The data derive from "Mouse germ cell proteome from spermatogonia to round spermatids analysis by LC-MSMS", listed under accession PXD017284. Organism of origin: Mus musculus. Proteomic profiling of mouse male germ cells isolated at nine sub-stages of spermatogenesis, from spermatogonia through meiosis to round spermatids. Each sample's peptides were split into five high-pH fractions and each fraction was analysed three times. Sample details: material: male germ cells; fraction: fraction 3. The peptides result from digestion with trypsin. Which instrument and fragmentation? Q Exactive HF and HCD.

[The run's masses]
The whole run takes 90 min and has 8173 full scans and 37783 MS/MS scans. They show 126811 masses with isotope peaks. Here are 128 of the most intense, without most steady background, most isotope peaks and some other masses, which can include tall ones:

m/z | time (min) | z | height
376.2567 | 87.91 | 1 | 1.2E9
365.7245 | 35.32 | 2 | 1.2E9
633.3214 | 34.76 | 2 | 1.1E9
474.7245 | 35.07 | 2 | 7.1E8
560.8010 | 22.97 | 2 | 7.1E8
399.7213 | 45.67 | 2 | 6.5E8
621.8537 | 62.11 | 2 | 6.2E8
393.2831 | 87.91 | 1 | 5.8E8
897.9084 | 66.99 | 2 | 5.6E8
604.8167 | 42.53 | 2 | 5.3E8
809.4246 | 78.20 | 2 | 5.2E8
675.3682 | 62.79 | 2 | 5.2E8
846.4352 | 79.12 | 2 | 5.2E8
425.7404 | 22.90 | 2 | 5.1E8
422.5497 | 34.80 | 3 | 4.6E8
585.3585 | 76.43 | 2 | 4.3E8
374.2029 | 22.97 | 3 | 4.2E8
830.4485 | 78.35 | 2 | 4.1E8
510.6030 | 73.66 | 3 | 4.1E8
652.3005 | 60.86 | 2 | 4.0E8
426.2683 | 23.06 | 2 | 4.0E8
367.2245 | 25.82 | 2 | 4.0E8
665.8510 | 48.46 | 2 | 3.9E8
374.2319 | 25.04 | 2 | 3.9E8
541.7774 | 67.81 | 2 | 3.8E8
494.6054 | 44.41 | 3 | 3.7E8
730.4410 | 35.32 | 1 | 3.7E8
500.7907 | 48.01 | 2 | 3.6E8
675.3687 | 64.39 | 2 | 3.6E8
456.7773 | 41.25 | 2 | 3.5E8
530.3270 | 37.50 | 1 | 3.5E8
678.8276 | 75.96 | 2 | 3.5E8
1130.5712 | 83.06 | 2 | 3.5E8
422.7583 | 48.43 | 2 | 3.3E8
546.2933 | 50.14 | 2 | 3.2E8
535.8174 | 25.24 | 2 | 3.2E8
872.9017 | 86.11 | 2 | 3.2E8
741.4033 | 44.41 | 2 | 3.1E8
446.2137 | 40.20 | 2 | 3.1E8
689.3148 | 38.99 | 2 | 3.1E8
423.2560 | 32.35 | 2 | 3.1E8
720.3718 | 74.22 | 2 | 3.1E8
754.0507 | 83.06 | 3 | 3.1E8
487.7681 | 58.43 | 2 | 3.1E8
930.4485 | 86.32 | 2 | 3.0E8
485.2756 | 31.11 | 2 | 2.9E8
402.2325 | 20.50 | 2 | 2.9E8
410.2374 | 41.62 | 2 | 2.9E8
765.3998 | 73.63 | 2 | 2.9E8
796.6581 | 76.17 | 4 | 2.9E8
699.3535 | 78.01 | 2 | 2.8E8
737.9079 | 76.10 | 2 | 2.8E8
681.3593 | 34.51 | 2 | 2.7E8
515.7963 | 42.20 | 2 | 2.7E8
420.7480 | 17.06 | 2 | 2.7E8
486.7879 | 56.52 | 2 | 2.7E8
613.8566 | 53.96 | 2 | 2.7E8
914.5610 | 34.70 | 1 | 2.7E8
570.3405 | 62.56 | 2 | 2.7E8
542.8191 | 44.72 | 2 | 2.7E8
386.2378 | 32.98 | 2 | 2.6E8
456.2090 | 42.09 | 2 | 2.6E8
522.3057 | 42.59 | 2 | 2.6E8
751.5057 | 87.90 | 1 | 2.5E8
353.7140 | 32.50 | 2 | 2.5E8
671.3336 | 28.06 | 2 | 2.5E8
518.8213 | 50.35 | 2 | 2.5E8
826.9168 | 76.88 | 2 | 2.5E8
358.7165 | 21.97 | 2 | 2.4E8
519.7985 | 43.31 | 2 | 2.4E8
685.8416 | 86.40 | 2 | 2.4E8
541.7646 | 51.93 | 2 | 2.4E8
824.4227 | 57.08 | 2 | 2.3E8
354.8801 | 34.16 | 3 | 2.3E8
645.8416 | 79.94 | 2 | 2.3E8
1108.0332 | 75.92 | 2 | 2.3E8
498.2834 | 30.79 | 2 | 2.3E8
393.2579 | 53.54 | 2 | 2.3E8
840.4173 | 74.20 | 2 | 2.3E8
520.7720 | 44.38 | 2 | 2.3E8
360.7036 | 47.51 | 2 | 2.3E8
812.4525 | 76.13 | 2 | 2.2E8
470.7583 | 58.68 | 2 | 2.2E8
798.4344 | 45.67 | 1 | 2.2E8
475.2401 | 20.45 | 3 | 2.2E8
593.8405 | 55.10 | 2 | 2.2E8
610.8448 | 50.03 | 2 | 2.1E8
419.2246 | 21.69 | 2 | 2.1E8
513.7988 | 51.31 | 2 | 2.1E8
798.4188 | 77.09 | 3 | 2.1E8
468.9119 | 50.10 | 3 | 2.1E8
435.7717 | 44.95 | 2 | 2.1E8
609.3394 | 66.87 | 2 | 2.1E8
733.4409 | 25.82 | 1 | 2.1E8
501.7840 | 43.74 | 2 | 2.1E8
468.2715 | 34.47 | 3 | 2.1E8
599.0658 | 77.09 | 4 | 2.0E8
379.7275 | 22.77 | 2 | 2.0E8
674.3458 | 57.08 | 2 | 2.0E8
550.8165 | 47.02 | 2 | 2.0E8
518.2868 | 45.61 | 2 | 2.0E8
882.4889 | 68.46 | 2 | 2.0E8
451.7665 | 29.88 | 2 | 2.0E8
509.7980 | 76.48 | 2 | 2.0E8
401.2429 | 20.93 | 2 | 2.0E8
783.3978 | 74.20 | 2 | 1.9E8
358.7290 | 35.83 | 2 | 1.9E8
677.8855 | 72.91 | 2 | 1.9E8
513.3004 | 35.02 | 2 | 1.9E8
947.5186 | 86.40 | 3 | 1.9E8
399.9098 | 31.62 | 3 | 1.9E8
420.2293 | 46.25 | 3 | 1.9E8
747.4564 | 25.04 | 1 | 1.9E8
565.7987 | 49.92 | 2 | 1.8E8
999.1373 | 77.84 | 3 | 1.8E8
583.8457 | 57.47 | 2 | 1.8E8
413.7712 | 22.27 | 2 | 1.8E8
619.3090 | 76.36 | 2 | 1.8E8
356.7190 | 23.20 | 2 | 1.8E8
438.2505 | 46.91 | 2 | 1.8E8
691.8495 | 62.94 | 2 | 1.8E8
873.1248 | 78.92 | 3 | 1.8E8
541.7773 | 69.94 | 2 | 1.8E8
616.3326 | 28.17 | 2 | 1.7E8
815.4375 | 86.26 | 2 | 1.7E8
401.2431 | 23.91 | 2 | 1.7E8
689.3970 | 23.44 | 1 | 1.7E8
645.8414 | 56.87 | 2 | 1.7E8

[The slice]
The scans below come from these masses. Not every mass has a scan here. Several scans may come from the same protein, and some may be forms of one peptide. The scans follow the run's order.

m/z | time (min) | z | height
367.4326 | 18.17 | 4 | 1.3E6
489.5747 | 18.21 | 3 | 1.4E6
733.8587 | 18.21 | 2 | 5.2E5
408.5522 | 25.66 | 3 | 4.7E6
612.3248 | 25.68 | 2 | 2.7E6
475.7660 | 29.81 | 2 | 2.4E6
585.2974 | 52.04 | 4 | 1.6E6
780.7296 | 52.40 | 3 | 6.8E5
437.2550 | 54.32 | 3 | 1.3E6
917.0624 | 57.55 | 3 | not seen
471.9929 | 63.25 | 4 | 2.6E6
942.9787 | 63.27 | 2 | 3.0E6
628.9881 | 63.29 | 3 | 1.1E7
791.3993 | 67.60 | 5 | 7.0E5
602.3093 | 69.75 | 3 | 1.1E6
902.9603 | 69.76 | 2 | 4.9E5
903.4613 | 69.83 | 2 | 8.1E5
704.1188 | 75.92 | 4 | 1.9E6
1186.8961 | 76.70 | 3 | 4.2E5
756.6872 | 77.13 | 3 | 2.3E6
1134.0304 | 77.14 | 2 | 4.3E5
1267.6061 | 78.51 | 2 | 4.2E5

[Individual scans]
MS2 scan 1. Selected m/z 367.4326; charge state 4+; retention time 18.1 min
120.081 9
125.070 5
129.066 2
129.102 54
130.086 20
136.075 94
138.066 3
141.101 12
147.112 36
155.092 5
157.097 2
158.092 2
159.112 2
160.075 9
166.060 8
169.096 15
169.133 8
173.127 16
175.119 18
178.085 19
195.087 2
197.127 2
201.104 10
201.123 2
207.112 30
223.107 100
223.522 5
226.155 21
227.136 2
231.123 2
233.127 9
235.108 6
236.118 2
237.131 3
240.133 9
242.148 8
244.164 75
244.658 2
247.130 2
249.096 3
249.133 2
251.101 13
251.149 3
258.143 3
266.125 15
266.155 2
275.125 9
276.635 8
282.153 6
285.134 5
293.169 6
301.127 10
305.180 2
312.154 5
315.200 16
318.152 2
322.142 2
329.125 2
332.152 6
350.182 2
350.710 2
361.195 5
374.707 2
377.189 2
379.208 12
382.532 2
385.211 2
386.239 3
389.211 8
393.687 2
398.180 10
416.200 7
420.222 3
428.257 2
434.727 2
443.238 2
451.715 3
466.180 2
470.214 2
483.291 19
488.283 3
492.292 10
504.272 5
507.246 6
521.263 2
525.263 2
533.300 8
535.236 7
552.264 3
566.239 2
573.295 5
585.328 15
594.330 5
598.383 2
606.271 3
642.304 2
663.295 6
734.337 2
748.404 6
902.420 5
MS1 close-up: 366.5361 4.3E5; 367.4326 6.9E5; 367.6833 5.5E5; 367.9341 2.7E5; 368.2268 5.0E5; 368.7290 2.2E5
Top candidate: SYAPYHHQPAAPK
Reliability: near certain, 99%
Assignments: 147.112 [y1 +K], 244.164 [y2 +P], 315.200 [y3 +A], 386.239 [y4 +A], 483.291 [y5 +P], 242.148 [y5++], 748.404 [y7 +HQ], 374.707 [y7++], 443.238 [y8++ +H], 350.182 [y9+++ +Y], 573.295 [y10++ +P], 382.532 [y10+++], 251.101 [b2 +SY], 322.142 [b3 +A], 129.102 [y1-H2O], 130.086 [y1-NH3], 226.155 [y2-H2O], 227.136 [y2-NH3], 434.727 [y8-NH3++], 223.107 [a2], 141.101 [int. AP-CO], 169.096 [int. AP], 207.112 [int. YA-CO], 235.108 [int. YA], 240.133 [int. PAA], 247.130 [int. HH-CO], 266.125 [int. HQ], 275.125 [int. HH], 301.127 [int. YH], 398.180 [int. PYH], 535.236 [int. PYHH], 663.295 [int. PYHHQ], 136.075 [imm. Y]

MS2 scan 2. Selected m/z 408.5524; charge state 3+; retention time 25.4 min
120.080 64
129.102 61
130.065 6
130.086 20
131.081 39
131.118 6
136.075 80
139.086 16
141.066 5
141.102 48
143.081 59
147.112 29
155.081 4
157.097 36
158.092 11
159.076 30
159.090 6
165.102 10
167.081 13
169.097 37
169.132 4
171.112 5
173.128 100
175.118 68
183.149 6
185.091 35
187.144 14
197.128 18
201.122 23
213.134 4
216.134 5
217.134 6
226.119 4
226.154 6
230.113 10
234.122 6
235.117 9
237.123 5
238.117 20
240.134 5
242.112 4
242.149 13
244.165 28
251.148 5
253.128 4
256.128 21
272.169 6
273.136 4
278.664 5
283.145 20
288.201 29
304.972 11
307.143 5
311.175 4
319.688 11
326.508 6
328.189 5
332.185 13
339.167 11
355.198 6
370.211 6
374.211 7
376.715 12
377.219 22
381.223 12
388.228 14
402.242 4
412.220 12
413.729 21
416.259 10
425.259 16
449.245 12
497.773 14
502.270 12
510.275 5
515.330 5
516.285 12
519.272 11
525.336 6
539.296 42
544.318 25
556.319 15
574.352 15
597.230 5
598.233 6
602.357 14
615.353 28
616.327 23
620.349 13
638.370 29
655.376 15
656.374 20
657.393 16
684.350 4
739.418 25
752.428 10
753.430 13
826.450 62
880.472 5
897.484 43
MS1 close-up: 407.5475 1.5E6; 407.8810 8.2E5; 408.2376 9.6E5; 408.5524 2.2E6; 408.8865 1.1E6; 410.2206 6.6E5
Top candidate: AASPASTVNHLR
Reliability: near certain, 99%
Assignments: 175.118 [y1 +R], 288.201 [y2 +L], 425.259 [y3 +H], 213.134 [y3++], 539.296 [y4 +N], 638.370 [y5 +V], 319.688 [y5++], 739.418 [y6 +T], 370.211 [y6++], 826.450 [y7 +S], 413.729 [y7++], 897.484 [y8 +A], 449.245 [y8++], 497.773 [y9++ +P], 332.185 [y9+++], 143.081 [b2 +AA], 230.113 [b3 +S], 158.092 [y1-NH3], 311.175 [y5-NH3++], 238.117 [int. ASP-H2O], 256.128 [int. ASP]

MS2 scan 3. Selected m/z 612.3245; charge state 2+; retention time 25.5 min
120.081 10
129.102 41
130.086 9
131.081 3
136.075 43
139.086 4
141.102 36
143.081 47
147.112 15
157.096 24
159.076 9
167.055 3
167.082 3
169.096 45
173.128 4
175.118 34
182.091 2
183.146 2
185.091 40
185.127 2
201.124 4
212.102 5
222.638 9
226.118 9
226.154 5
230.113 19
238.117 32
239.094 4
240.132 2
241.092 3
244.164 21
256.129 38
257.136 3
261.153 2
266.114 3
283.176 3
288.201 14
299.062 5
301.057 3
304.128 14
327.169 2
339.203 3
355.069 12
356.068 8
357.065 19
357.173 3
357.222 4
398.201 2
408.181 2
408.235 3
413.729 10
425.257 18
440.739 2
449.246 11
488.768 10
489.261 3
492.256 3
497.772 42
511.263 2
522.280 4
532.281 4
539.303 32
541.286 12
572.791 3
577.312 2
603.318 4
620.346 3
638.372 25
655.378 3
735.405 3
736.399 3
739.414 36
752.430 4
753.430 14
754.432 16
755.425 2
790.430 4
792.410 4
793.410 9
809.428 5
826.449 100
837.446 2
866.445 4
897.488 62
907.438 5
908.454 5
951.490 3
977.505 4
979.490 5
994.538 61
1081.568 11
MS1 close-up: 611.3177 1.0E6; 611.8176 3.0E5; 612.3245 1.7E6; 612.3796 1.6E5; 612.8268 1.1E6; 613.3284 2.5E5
The same neutral mass as scan 2, at another charge and at about the same time. The peaks in common include scan 2's y4, y5, y6, y7, y7++, y8, y8++ and y9++.
Top candidate: AASPASTVNHLR
Reliability: near certain, 99%
Assignments: 175.118 [y1 +R], 288.201 [y2 +L], 425.257 [y3 +H], 539.303 [y4 +N], 638.372 [y5 +V], 739.414 [y6 +T], 826.449 [y7 +S], 413.729 [y7++], 897.488 [y8 +A], 449.246 [y8++], 994.538 [y9 +P], 497.772 [y9++], 1081.568 [y10 +S], 541.286 [y10++], 143.081 [b2 +AA], 230.113 [b3 +S], 327.169 [b4 +P], 398.201 [b5 +A], 408.235 [y3-NH3], 522.280 [y4-NH3], 809.428 [y7-NH3], 440.739 [y8-NH3++], 977.505 [y9-NH3], 488.768 [y9-H2O++], 489.261 [y9-NH3++], 532.281 [y10-H2O++], 212.102 [b3-H2O], 603.318 [p-H2O++], 131.081 [int. AS-CO], 141.102 [int. PA-CO], 157.096 [int. SP-CO], 159.076 [int. AS], 167.082 [int. SP-H2O], 169.096 [int. PA], 173.128 [int. TV-CO], 185.091 [int. SP], 201.124 [int. TV], 238.117 [int. ASP-H2O], 256.129 [int. ASP], 357.173 [int. PAST]

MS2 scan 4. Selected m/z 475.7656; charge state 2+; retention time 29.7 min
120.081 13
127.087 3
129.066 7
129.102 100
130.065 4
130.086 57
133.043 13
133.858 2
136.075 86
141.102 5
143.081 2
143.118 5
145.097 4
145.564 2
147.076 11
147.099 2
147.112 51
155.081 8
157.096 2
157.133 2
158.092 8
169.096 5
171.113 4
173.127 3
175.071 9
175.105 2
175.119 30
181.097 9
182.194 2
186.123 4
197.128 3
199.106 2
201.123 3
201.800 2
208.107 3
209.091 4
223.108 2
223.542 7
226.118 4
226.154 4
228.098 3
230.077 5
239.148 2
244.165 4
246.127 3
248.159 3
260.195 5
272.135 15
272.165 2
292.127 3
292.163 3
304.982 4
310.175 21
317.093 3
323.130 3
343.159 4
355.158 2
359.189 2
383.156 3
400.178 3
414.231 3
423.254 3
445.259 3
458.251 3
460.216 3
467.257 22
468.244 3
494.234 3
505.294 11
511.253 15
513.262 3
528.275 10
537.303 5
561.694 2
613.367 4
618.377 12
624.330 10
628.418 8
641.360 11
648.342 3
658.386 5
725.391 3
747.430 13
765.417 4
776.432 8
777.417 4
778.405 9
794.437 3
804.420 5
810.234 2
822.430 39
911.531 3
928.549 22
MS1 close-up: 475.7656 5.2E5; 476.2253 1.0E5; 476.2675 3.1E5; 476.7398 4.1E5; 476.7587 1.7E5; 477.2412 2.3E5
Top candidate: KGLDNLYK
Reliability: near certain, 99%
Assignments: 147.112 [y1 +K], 310.175 [y2 +Y], 423.254 [y3 +L], 537.303 [y4 +N], 765.417 [y6 +LD], 822.430 [y7 +G], 186.123 [b2 +KG], 414.231 [b4 +LD], 528.275 [b5 +N], 641.360 [b6 +L], 804.420 [b7 +Y], 129.102 [y1-H2O], 130.086 [y1-NH3], 292.163 [y2-H2O], 169.096 [b2-NH3], 199.106 [b4-NH3++], 511.253 [b5-NH3], 624.330 [b6-NH3], 613.367 [a6], 776.432 [a7], 467.257 [p-NH3++], 143.118 [int. GL-CO], 171.113 [int. GL], 230.077 [int. DN], 343.159 [int. LDN], 400.178 [int. GLDN], 136.075 [imm. Y]

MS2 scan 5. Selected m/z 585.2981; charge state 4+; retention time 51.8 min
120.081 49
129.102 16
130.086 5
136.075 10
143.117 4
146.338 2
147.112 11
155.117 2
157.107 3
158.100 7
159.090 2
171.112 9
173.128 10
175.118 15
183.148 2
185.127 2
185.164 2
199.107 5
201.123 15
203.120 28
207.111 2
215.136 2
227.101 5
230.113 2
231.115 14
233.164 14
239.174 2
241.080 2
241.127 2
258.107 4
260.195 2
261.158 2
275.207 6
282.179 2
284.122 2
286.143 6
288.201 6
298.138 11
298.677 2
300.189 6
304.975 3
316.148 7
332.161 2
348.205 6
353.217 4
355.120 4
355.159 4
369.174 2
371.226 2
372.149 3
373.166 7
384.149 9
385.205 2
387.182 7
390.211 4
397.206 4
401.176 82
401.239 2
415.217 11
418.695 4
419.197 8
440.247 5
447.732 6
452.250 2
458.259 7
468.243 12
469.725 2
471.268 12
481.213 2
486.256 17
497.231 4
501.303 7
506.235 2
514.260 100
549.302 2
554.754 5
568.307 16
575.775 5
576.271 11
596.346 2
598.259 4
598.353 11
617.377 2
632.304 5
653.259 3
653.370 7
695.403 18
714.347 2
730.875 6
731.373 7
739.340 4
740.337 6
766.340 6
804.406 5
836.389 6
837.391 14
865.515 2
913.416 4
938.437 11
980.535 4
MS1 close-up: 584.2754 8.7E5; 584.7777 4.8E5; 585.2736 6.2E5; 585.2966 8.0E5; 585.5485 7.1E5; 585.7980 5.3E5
Top candidate: FIQENVFSAANHN[+0.9840]GLPPPEKK
Reliability: near certain, 98%
Assignments: 147.112 [y1 +K], 275.207 [y2 +K], 501.303 [y4 +PE], 598.353 [y5 +P], 695.403 [y6 +P], 348.205 [y6++], 865.515 [y8 +GL], 980.535 [y9 +N[+0.9840]], 730.875 [y14++], 804.406 [y15++ +F], 261.158 [b2 +FI], 632.304 [b5 +QEN], 731.373 [b6 +V], 129.102 [y1-H2O], 130.086 [y1-NH3], 714.347 [b6-NH3], 233.164 [a2], 120.081 [imm. F]

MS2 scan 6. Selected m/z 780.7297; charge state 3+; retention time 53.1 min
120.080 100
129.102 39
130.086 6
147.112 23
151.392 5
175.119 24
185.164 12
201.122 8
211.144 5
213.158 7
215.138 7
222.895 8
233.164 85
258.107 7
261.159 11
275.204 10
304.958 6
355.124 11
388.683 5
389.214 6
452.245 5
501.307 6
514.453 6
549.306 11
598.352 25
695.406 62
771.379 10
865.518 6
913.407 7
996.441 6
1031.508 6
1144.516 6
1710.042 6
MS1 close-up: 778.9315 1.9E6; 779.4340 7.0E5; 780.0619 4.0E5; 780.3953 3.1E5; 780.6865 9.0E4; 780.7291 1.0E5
Top candidate: FIQENVFSAANHN[+0.9840]GLPPPEKK at M+2
Reliability: toss-up, 60%
Other contenders: FIQENVFSAAN[+0.9840]HNGLPPPEKK at M+2 (long shot, 15%); FIQEN[+0.9840]VFSAANHNGLPPPEKK at M+2 (long shot, 10%)
Assignments (best match): 147.112 [y1 +K], 275.204 [y2 +K], 501.307 [y4 +PE], 598.352 [y5 +P], 695.406 [y6 +P], 865.518 [y8 +GL], 261.159 [b2 +FI], 389.214 [b3 +Q], 129.102 [y1-H2O], 130.086 [y1-NH3], 233.164 [a2], 211.144 [int. LP], 258.107 [int. QE], 452.245 [int. PPEK], 120.080 [imm. F]

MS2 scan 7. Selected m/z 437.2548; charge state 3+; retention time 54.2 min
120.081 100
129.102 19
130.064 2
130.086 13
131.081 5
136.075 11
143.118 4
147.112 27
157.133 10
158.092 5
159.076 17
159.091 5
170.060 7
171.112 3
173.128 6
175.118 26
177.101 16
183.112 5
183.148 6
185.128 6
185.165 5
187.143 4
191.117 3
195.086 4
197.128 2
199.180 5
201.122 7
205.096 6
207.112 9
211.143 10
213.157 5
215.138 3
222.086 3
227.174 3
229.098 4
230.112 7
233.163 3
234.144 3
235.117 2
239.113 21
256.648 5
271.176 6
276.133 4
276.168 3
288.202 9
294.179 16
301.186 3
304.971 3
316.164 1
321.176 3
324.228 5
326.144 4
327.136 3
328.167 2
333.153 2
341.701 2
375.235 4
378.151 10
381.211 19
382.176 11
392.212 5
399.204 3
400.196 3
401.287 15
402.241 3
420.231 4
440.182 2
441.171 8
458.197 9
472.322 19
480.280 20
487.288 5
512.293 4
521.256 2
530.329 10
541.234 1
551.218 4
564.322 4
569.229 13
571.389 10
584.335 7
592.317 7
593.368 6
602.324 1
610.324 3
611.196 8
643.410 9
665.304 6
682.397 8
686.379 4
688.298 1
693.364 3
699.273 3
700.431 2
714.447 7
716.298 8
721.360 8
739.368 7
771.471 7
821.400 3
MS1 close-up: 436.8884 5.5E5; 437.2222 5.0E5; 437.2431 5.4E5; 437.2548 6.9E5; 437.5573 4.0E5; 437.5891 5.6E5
Top candidate: ENRPLEVALLR
Reliability: near certain, 99%
Assignments: 175.118 [y1 +R], 288.202 [y2 +L], 401.287 [y3 +L], 472.322 [y4 +A], 571.389 [y5 +V], 700.431 [y6 +E], 400.196 [b3 +ENR], 610.324 [b5 +PL], 739.368 [b6 +E], 158.092 [y1-NH3], 271.176 [y2-NH3], 592.317 [b5-H2O], 721.360 [b6-H2O]

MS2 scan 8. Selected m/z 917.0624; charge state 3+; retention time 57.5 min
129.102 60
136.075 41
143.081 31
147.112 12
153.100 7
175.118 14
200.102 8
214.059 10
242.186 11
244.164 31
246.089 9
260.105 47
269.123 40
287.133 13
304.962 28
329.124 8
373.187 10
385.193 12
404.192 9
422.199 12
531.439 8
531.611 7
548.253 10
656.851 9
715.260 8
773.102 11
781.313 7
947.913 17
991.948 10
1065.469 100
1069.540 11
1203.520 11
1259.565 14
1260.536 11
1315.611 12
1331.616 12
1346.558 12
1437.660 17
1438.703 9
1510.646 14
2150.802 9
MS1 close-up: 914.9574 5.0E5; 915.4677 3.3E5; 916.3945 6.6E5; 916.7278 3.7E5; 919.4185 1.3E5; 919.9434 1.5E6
Top candidate: AAGSYGGMASPMGVYSGHPEQYGAGMGR at M+3
Reliability: likely, 80%
Other contenders: AAGSYGGMASPMGVYSGHPEQ[+0.9840]YGAGMGR at M+2 (long shot, 10%)
Assignments (best match): 175.118 [y1 +R], 548.253 [y6], 1065.469 [y10], 1259.565 [y12 +GH], 143.081 [b2 +AA], 200.102 [b3 +G], 287.133 [b4 +S], 269.123 [b4-H2O], 246.089 [int. GGM], 260.105 [int. GMA], 136.075 [imm. Y]

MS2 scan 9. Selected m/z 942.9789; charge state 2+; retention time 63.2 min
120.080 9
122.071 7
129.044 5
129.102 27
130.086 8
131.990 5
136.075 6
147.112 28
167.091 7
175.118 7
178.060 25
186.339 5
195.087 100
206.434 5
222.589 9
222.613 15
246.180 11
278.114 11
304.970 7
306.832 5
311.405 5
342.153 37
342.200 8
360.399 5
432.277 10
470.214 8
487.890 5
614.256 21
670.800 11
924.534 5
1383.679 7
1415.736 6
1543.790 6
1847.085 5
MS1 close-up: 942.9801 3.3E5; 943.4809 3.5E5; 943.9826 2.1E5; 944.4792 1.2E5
Top candidate: GHFQNTEFHELISVVK
Reliability: near certain, 99%
Assignments: 147.112 [y1 +K], 246.180 [y2 +V], 432.277 [y4 +SV], 924.534 [y8], 1415.736 [y12], 1543.790 [y13 +Q], 195.087 [b2 +GH], 342.153 [b3 +F], 470.214 [b4 +Q], 614.256 [b10++], 670.800 [b11++ +L], 129.102 [y1-H2O], 130.086 [y1-NH3], 167.091 [a2], 120.080 [imm. F]

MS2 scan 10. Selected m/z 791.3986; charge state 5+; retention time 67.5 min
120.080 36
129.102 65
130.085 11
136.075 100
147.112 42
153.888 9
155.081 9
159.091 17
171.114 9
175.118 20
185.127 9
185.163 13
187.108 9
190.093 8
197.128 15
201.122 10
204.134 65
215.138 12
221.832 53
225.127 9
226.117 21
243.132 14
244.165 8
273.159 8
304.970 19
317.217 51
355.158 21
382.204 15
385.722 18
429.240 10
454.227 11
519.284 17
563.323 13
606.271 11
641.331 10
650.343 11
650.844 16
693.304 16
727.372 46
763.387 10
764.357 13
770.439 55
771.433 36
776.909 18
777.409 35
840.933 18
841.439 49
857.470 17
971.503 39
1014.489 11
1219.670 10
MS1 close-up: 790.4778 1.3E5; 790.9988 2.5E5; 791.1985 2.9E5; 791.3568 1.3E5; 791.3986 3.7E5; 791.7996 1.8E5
Top candidate: VSM[+15.9949]KPEFLHLTPGVQLETGGDHLGQQYNSPQEVIGK at M+3
Reliability: likely, 65%
Other contenders: VSMKPEFLHLTP[+15.9949]GVQLETGGDHLGQQYNSPQEVIGK at M+3 (long shot, 20%); none of these (long shot, 15%)
Assignments (best match): 147.112 [y1 +K], 204.134 [y2 +G], 317.217 [y3 +I], 770.439 [y7], 385.722 [y7++], 857.470 [y8 +S], 429.240 [y8++], 971.503 [y9 +N], 1014.489 [y19++], 187.108 [b2 +VS], 650.343 [b11++], 727.372 [b13++ +PG], 776.909 [b14++ +V], 840.933 [b15++ +Q], 129.102 [y1-H2O], 130.085 [y1-NH3], 641.331 [b11-H2O++], 155.081 [int. PG], 171.114 [int. LG], 197.128 [int. LT-H2O], 215.138 [int. LT], 226.117 [int. PQ], 243.132 [int. LE], 355.158 [int. PQE], 454.227 [int. PQEV], 120.080 [imm. F], 136.075 [imm. Y], 650.844 [b11++ M+1], 777.409 [b14++ M+1], 841.439 [b15++ M+1]

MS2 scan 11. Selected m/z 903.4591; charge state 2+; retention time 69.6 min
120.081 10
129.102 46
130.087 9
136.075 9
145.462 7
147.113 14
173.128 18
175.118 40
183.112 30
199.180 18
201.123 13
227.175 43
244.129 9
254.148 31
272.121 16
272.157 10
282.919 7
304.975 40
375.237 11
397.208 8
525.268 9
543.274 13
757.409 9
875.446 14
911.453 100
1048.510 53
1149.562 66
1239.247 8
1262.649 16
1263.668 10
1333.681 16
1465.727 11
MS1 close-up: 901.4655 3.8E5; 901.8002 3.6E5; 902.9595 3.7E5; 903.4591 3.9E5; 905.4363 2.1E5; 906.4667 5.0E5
Top candidate: VTAAEALTHPYFESLR at M+1
Reliability: near certain, 99%
Assignments: 175.118 [y1 +R], 375.237 [y3 +SL], 911.453 [y7], 1048.510 [y8 +H], 1149.562 [y9 +T], 1262.649 [y10 +L], 1333.681 [y11 +A], 201.123 [b2 +VT], 272.157 [b3 +A], 543.274 [b6 +AEA], 757.409 [b8 +LT], 183.112 [b2-H2O], 254.148 [b3-H2O], 525.268 [b6-H2O], 173.128 [a2], 244.129 [int. TAA], 272.121 [int. AAE], 120.081 [imm. F], 136.075 [imm. Y]

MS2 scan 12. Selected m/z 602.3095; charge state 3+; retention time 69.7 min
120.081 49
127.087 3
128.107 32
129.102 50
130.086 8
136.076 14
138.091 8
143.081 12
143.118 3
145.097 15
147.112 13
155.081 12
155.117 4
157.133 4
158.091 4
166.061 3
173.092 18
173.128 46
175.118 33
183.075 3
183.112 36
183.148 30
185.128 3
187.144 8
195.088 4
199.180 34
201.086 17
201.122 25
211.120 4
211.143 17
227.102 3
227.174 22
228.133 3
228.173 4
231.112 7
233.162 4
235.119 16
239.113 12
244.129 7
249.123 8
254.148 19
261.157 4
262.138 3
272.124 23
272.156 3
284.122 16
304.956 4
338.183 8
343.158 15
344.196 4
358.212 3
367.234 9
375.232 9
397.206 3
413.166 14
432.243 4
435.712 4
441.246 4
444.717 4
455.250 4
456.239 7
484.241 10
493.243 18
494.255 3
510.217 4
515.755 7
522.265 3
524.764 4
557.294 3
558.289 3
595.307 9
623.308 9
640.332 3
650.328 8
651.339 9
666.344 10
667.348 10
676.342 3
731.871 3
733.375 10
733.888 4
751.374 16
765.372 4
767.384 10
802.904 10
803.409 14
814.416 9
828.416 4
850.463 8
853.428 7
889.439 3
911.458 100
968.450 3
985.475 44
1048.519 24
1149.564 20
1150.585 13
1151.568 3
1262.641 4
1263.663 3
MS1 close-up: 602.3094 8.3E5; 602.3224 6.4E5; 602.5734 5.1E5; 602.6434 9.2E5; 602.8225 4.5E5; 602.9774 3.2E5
Top candidate: VTAAEALTHPYFESLR
Reliability: near certain, 99%
Assignments: 175.118 [y1 +R], 375.232 [y3 +SL], 651.339 [y5 +FE], 814.416 [y6 +Y], 911.458 [y7 +P], 456.239 [y7++], 1048.519 [y8 +H], 524.764 [y8++], 1149.564 [y9 +T], 1262.641 [y10 +L], 667.348 [y11++ +A], 731.871 [y12++ +E], 767.384 [y13++ +A], 802.904 [y14++ +A], 853.428 [y15++ +T], 201.122 [b2 +VT], 272.156 [b3 +A], 158.091 [y1-NH3], 358.212 [y3-NH3], 244.129 [y4-NH3++], 515.755 [y8-H2O++], 623.308 [y10-NH3++], 183.112 [b2-H2O], 254.148 [b3-H2O], 173.128 [a2], 143.081 [int. AA], 145.097 [int. TA-CO], 155.081 [int. TA-H2O], 157.133 [int. AL-CO], 173.092 [int. TA], 183.075 [int. AE-H2O], 185.128 [int. AL], 201.086 [int. AE], 211.120 [int. TH-CO], 235.119 [int. HP], 239.113 [int. TH], 272.124 [int. AAE], 343.158 [int. AAEA], 120.081 [imm. F], 136.076 [imm. Y], 803.409 [y14++ M+1]

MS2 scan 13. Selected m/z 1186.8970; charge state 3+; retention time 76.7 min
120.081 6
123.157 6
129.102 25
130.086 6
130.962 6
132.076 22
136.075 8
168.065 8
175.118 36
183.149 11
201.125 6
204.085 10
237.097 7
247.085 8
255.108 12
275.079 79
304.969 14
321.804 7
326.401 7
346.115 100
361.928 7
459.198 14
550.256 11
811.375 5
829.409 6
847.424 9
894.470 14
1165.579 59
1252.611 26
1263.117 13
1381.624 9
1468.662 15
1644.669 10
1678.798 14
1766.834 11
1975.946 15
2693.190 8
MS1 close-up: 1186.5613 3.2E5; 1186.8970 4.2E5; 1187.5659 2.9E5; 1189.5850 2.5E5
Top candidate: NC[+57.0215]ALSMDQIPDLHSPLSPISESPSSPAYSTVTR at M+1
Reliability: very likely, 90%
Assignments: 175.118 [y1 +R], 894.470 [y8], 1165.579 [y11 +PSS], 1252.611 [y12 +S], 1381.624 [y13 +E], 1468.662 [y14 +S], 1678.798 [y16 +PI], 1975.946 [y19 +PLS], 1263.117 [y24++], 275.079 [b2 +NC[+57.0215]], 346.115 [b3 +A], 459.198 [b4 +L], 247.085 [a2], 550.256 [int. PDLHS], 136.075 [imm. Y]

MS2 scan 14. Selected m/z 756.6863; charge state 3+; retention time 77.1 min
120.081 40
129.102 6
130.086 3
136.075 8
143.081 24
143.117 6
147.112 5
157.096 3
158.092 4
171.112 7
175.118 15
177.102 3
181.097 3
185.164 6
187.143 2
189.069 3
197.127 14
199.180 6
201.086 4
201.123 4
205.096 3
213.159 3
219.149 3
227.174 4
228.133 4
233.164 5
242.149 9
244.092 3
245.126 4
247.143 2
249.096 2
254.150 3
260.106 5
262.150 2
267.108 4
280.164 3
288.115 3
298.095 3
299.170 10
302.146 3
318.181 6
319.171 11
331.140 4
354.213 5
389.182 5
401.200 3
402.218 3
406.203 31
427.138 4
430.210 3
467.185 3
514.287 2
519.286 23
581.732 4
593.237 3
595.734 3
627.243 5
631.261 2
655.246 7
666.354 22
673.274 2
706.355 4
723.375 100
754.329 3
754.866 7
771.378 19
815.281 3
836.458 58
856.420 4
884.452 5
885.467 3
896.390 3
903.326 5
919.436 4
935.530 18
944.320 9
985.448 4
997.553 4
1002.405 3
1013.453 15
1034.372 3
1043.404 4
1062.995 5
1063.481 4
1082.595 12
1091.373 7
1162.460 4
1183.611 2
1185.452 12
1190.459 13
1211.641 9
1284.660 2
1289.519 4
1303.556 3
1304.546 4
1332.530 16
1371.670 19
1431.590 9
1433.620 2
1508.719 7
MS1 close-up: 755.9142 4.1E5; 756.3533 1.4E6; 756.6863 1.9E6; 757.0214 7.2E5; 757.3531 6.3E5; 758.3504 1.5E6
Top candidate: AAVGMAEEHC[+57.0215]EFVIGFISGSR at M+1
Reliability: near certain, 99%
Assignments: 175.118 [y1 +R], 262.150 [y2 +S], 319.171 [y3 +G], 406.203 [y4 +S], 519.286 [y5 +I], 666.354 [y6 +F], 723.375 [y7 +G], 836.458 [y8 +I], 935.530 [y9 +V], 1082.595 [y10 +F], 1211.641 [y11 +E], 1371.670 [y12 +C[+57.0215]], 1508.719 [y13 +H], 754.866 [y13++], 1013.453 [y18++], 1062.995 [y19++ +V], 143.081 [b2 +AA], 242.149 [b3 +V], 299.170 [b4 +G], 430.210 [b5 +M], 896.390 [b9], 1185.452 [b11 +C[+57.0215]E], 593.237 [b11++], 1332.530 [b12 +F], 1431.590 [b13 +V], 158.092 [y1-NH3], 245.126 [y2-NH3], 302.146 [y3-NH3], 706.355 [y7-NH3], 402.218 [a5], 129.102 [int. VG-CO], 143.117 [int. AV-CO], 157.096 [int. VG], 171.112 [int. AV], 177.102 [int. GF-CO], 185.164 [int. VI-CO], 189.069 [int. GM], 201.086 [int. AE], 201.123 [int. IS], 205.096 [int. GF], 213.159 [int. VI], 219.149 [int. FV-CO], 228.133 [int. AVG], 247.143 [int. FV], 249.096 [int. EH-H2O], 260.106 [int. GMA], 267.108 [int. EH], 298.095 [int. HC[+57.0215]], 318.181 [int. IGF], 427.138 [int. EHC[+57.0215]], 467.185 [int. AEEH], 120.081 [imm. F]

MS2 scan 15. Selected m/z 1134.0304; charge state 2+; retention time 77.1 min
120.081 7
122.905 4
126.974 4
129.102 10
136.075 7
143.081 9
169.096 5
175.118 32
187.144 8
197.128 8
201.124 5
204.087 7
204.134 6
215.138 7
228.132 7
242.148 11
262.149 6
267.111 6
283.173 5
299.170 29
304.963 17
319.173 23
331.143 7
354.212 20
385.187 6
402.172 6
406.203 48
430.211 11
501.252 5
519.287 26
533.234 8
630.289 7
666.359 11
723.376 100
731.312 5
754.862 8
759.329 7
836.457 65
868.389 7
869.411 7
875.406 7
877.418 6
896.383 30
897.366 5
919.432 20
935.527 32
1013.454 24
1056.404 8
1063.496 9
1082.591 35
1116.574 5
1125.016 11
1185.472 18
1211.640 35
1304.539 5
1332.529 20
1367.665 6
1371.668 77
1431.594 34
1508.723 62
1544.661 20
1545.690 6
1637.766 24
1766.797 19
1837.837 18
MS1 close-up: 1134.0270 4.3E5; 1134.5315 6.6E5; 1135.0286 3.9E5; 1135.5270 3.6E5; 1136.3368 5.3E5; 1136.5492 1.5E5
Top candidate: AAVGMAEEHC[+57.0215]EFVIGFISGSR
Reliability: near certain, 99%
Assignments: 175.118 [y1 +R], 262.149 [y2 +S], 319.173 [y3 +G], 406.203 [y4 +S], 519.287 [y5 +I], 666.359 [y6 +F], 723.376 [y7 +G], 836.457 [y8 +I], 935.527 [y9 +V], 1082.591 [y10 +F], 1211.640 [y11 +E], 1371.668 [y12 +C[+57.0215]], 1508.723 [y13 +H], 754.862 [y13++], 1637.766 [y14 +E], 1766.797 [y15 +E], 1837.837 [y16 +A], 919.432 [y16++], 1013.454 [y18++ +GM], 143.081 [b2 +AA], 242.148 [b3 +V], 299.170 [b4 +G], 430.211 [b5 +M], 501.252 [b6 +A], 630.289 [b7 +E], 759.329 [b8 +E], 896.383 [b9 +H], 1185.472 [b11 +C[+57.0215]E], 1332.529 [b12 +F], 1431.594 [b13 +V], 1544.661 [b14 +I], 875.406 [y15-NH3++], 868.389 [a9], 1304.539 [a12], 1125.016 [p-H2O++], 201.124 [int. IS], 228.132 [int. AVG], 120.081 [imm. F]

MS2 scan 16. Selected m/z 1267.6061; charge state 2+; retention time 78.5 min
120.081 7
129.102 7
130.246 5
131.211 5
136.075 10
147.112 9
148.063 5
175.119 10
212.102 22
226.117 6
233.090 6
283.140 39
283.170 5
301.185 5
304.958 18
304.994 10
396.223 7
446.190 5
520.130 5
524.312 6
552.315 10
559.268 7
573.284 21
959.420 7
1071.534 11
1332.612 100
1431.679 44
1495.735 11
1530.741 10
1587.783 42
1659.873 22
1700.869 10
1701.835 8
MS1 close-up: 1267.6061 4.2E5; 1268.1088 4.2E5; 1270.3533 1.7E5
Top candidate: YSVSDPNALGVVPYLSEQNYYR
Reliability: very likely, 90%
Assignments: 175.119 [y1 +R], 959.420 [y7], 1332.612 [y10 +PYL], 1431.679 [y11 +V], 1530.741 [y12 +V], 1587.783 [y13 +G], 1700.869 [y14 +L], 233.090 [b2-H2O], 212.102 [int. PN], 283.140 [int. PNA], 396.223 [int. PNAL], 552.315 [int. PNALGV], 136.075 [imm. Y]

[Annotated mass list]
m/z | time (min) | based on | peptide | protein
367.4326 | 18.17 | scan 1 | SYAPYHHQPAAPK | Foxc2
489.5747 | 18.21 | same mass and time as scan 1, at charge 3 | SYAPYHHQPAAPK | Foxc2
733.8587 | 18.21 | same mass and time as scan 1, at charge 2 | SYAPYHHQPAAPK | Foxc2
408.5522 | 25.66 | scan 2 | AASPASTVNHLR | Thop1
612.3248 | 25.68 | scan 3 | AASPASTVNHLR | Thop1
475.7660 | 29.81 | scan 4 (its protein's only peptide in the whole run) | KGLDNLYK | Exoc1 (rests on one peptide)
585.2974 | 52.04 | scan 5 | FIQENVFSAANHN[+0.9840]GLPPPEKK | Umps
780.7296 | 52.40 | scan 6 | FIQENVFSAANHN[+0.9840]GLPPPEKK at M+2 (uncertain) | Umps
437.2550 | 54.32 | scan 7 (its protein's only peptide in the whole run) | ENRPLEVALLR | Sh2d3c (rests on one peptide)
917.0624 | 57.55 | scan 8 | AAGSYGGMASPMGVYSGHPEQYGAGMGR at M+3 (uncertain) | Foxc2
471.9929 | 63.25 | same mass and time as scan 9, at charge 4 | GHFQNTEFHELISVVK | Rbbp9
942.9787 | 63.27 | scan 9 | GHFQNTEFHELISVVK | Rbbp9
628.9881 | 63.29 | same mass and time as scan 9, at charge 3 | GHFQNTEFHELISVVK | Rbbp9
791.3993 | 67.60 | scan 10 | VSM[+15.9949]KPEFLHLTPGVQLETGGDHLGQQYNSPQEVIGK at M+3 (site uncertain) | Umps
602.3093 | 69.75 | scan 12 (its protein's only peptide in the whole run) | VTAAEALTHPYFESLR | Mapk12 (rests on one peptide)
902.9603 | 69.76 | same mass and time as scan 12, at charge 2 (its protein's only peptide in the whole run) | VTAAEALTHPYFESLR | Mapk12 (rests on one peptide)
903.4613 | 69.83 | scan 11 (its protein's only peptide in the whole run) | VTAAEALTHPYFESLR at M+1 | Mapk12 (rests on one peptide)
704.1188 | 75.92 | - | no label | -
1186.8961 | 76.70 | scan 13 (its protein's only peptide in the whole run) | NC[+57.0215]ALSMDQIPDLHSPLSPISESPSSPAYSTVTR at M+1 | Sh2d3c (rests on one peptide)
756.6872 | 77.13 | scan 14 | AAVGMAEEHC[+57.0215]EFVIGFISGSR at M+1 | Umps
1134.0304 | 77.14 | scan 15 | AAVGMAEEHC[+57.0215]EFVIGFISGSR | Umps
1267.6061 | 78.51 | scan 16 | YSVSDPNALGVVPYLSEQNYYR | Foxc2

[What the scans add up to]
- Scans 1, 8 and 16: 3 peptides of Forkhead box protein C2 (Foxc2, Q61850). These scans cover residues 5-67 of its 494 residues.
- Scans 5, 6, 10, 14 and 15: 3 peptides of Uridine 5'-monophosphate synthase (Umps, P13439). These scans cover residues 200-220 and 385-441 of its 481 residues.
- Scans 7 and 13: 2 peptides of SH2 domain-containing protein 3C (Sh2d3c, Q9QZS8). These scans cover residues 387-419 and 560-570 of its 854 residues.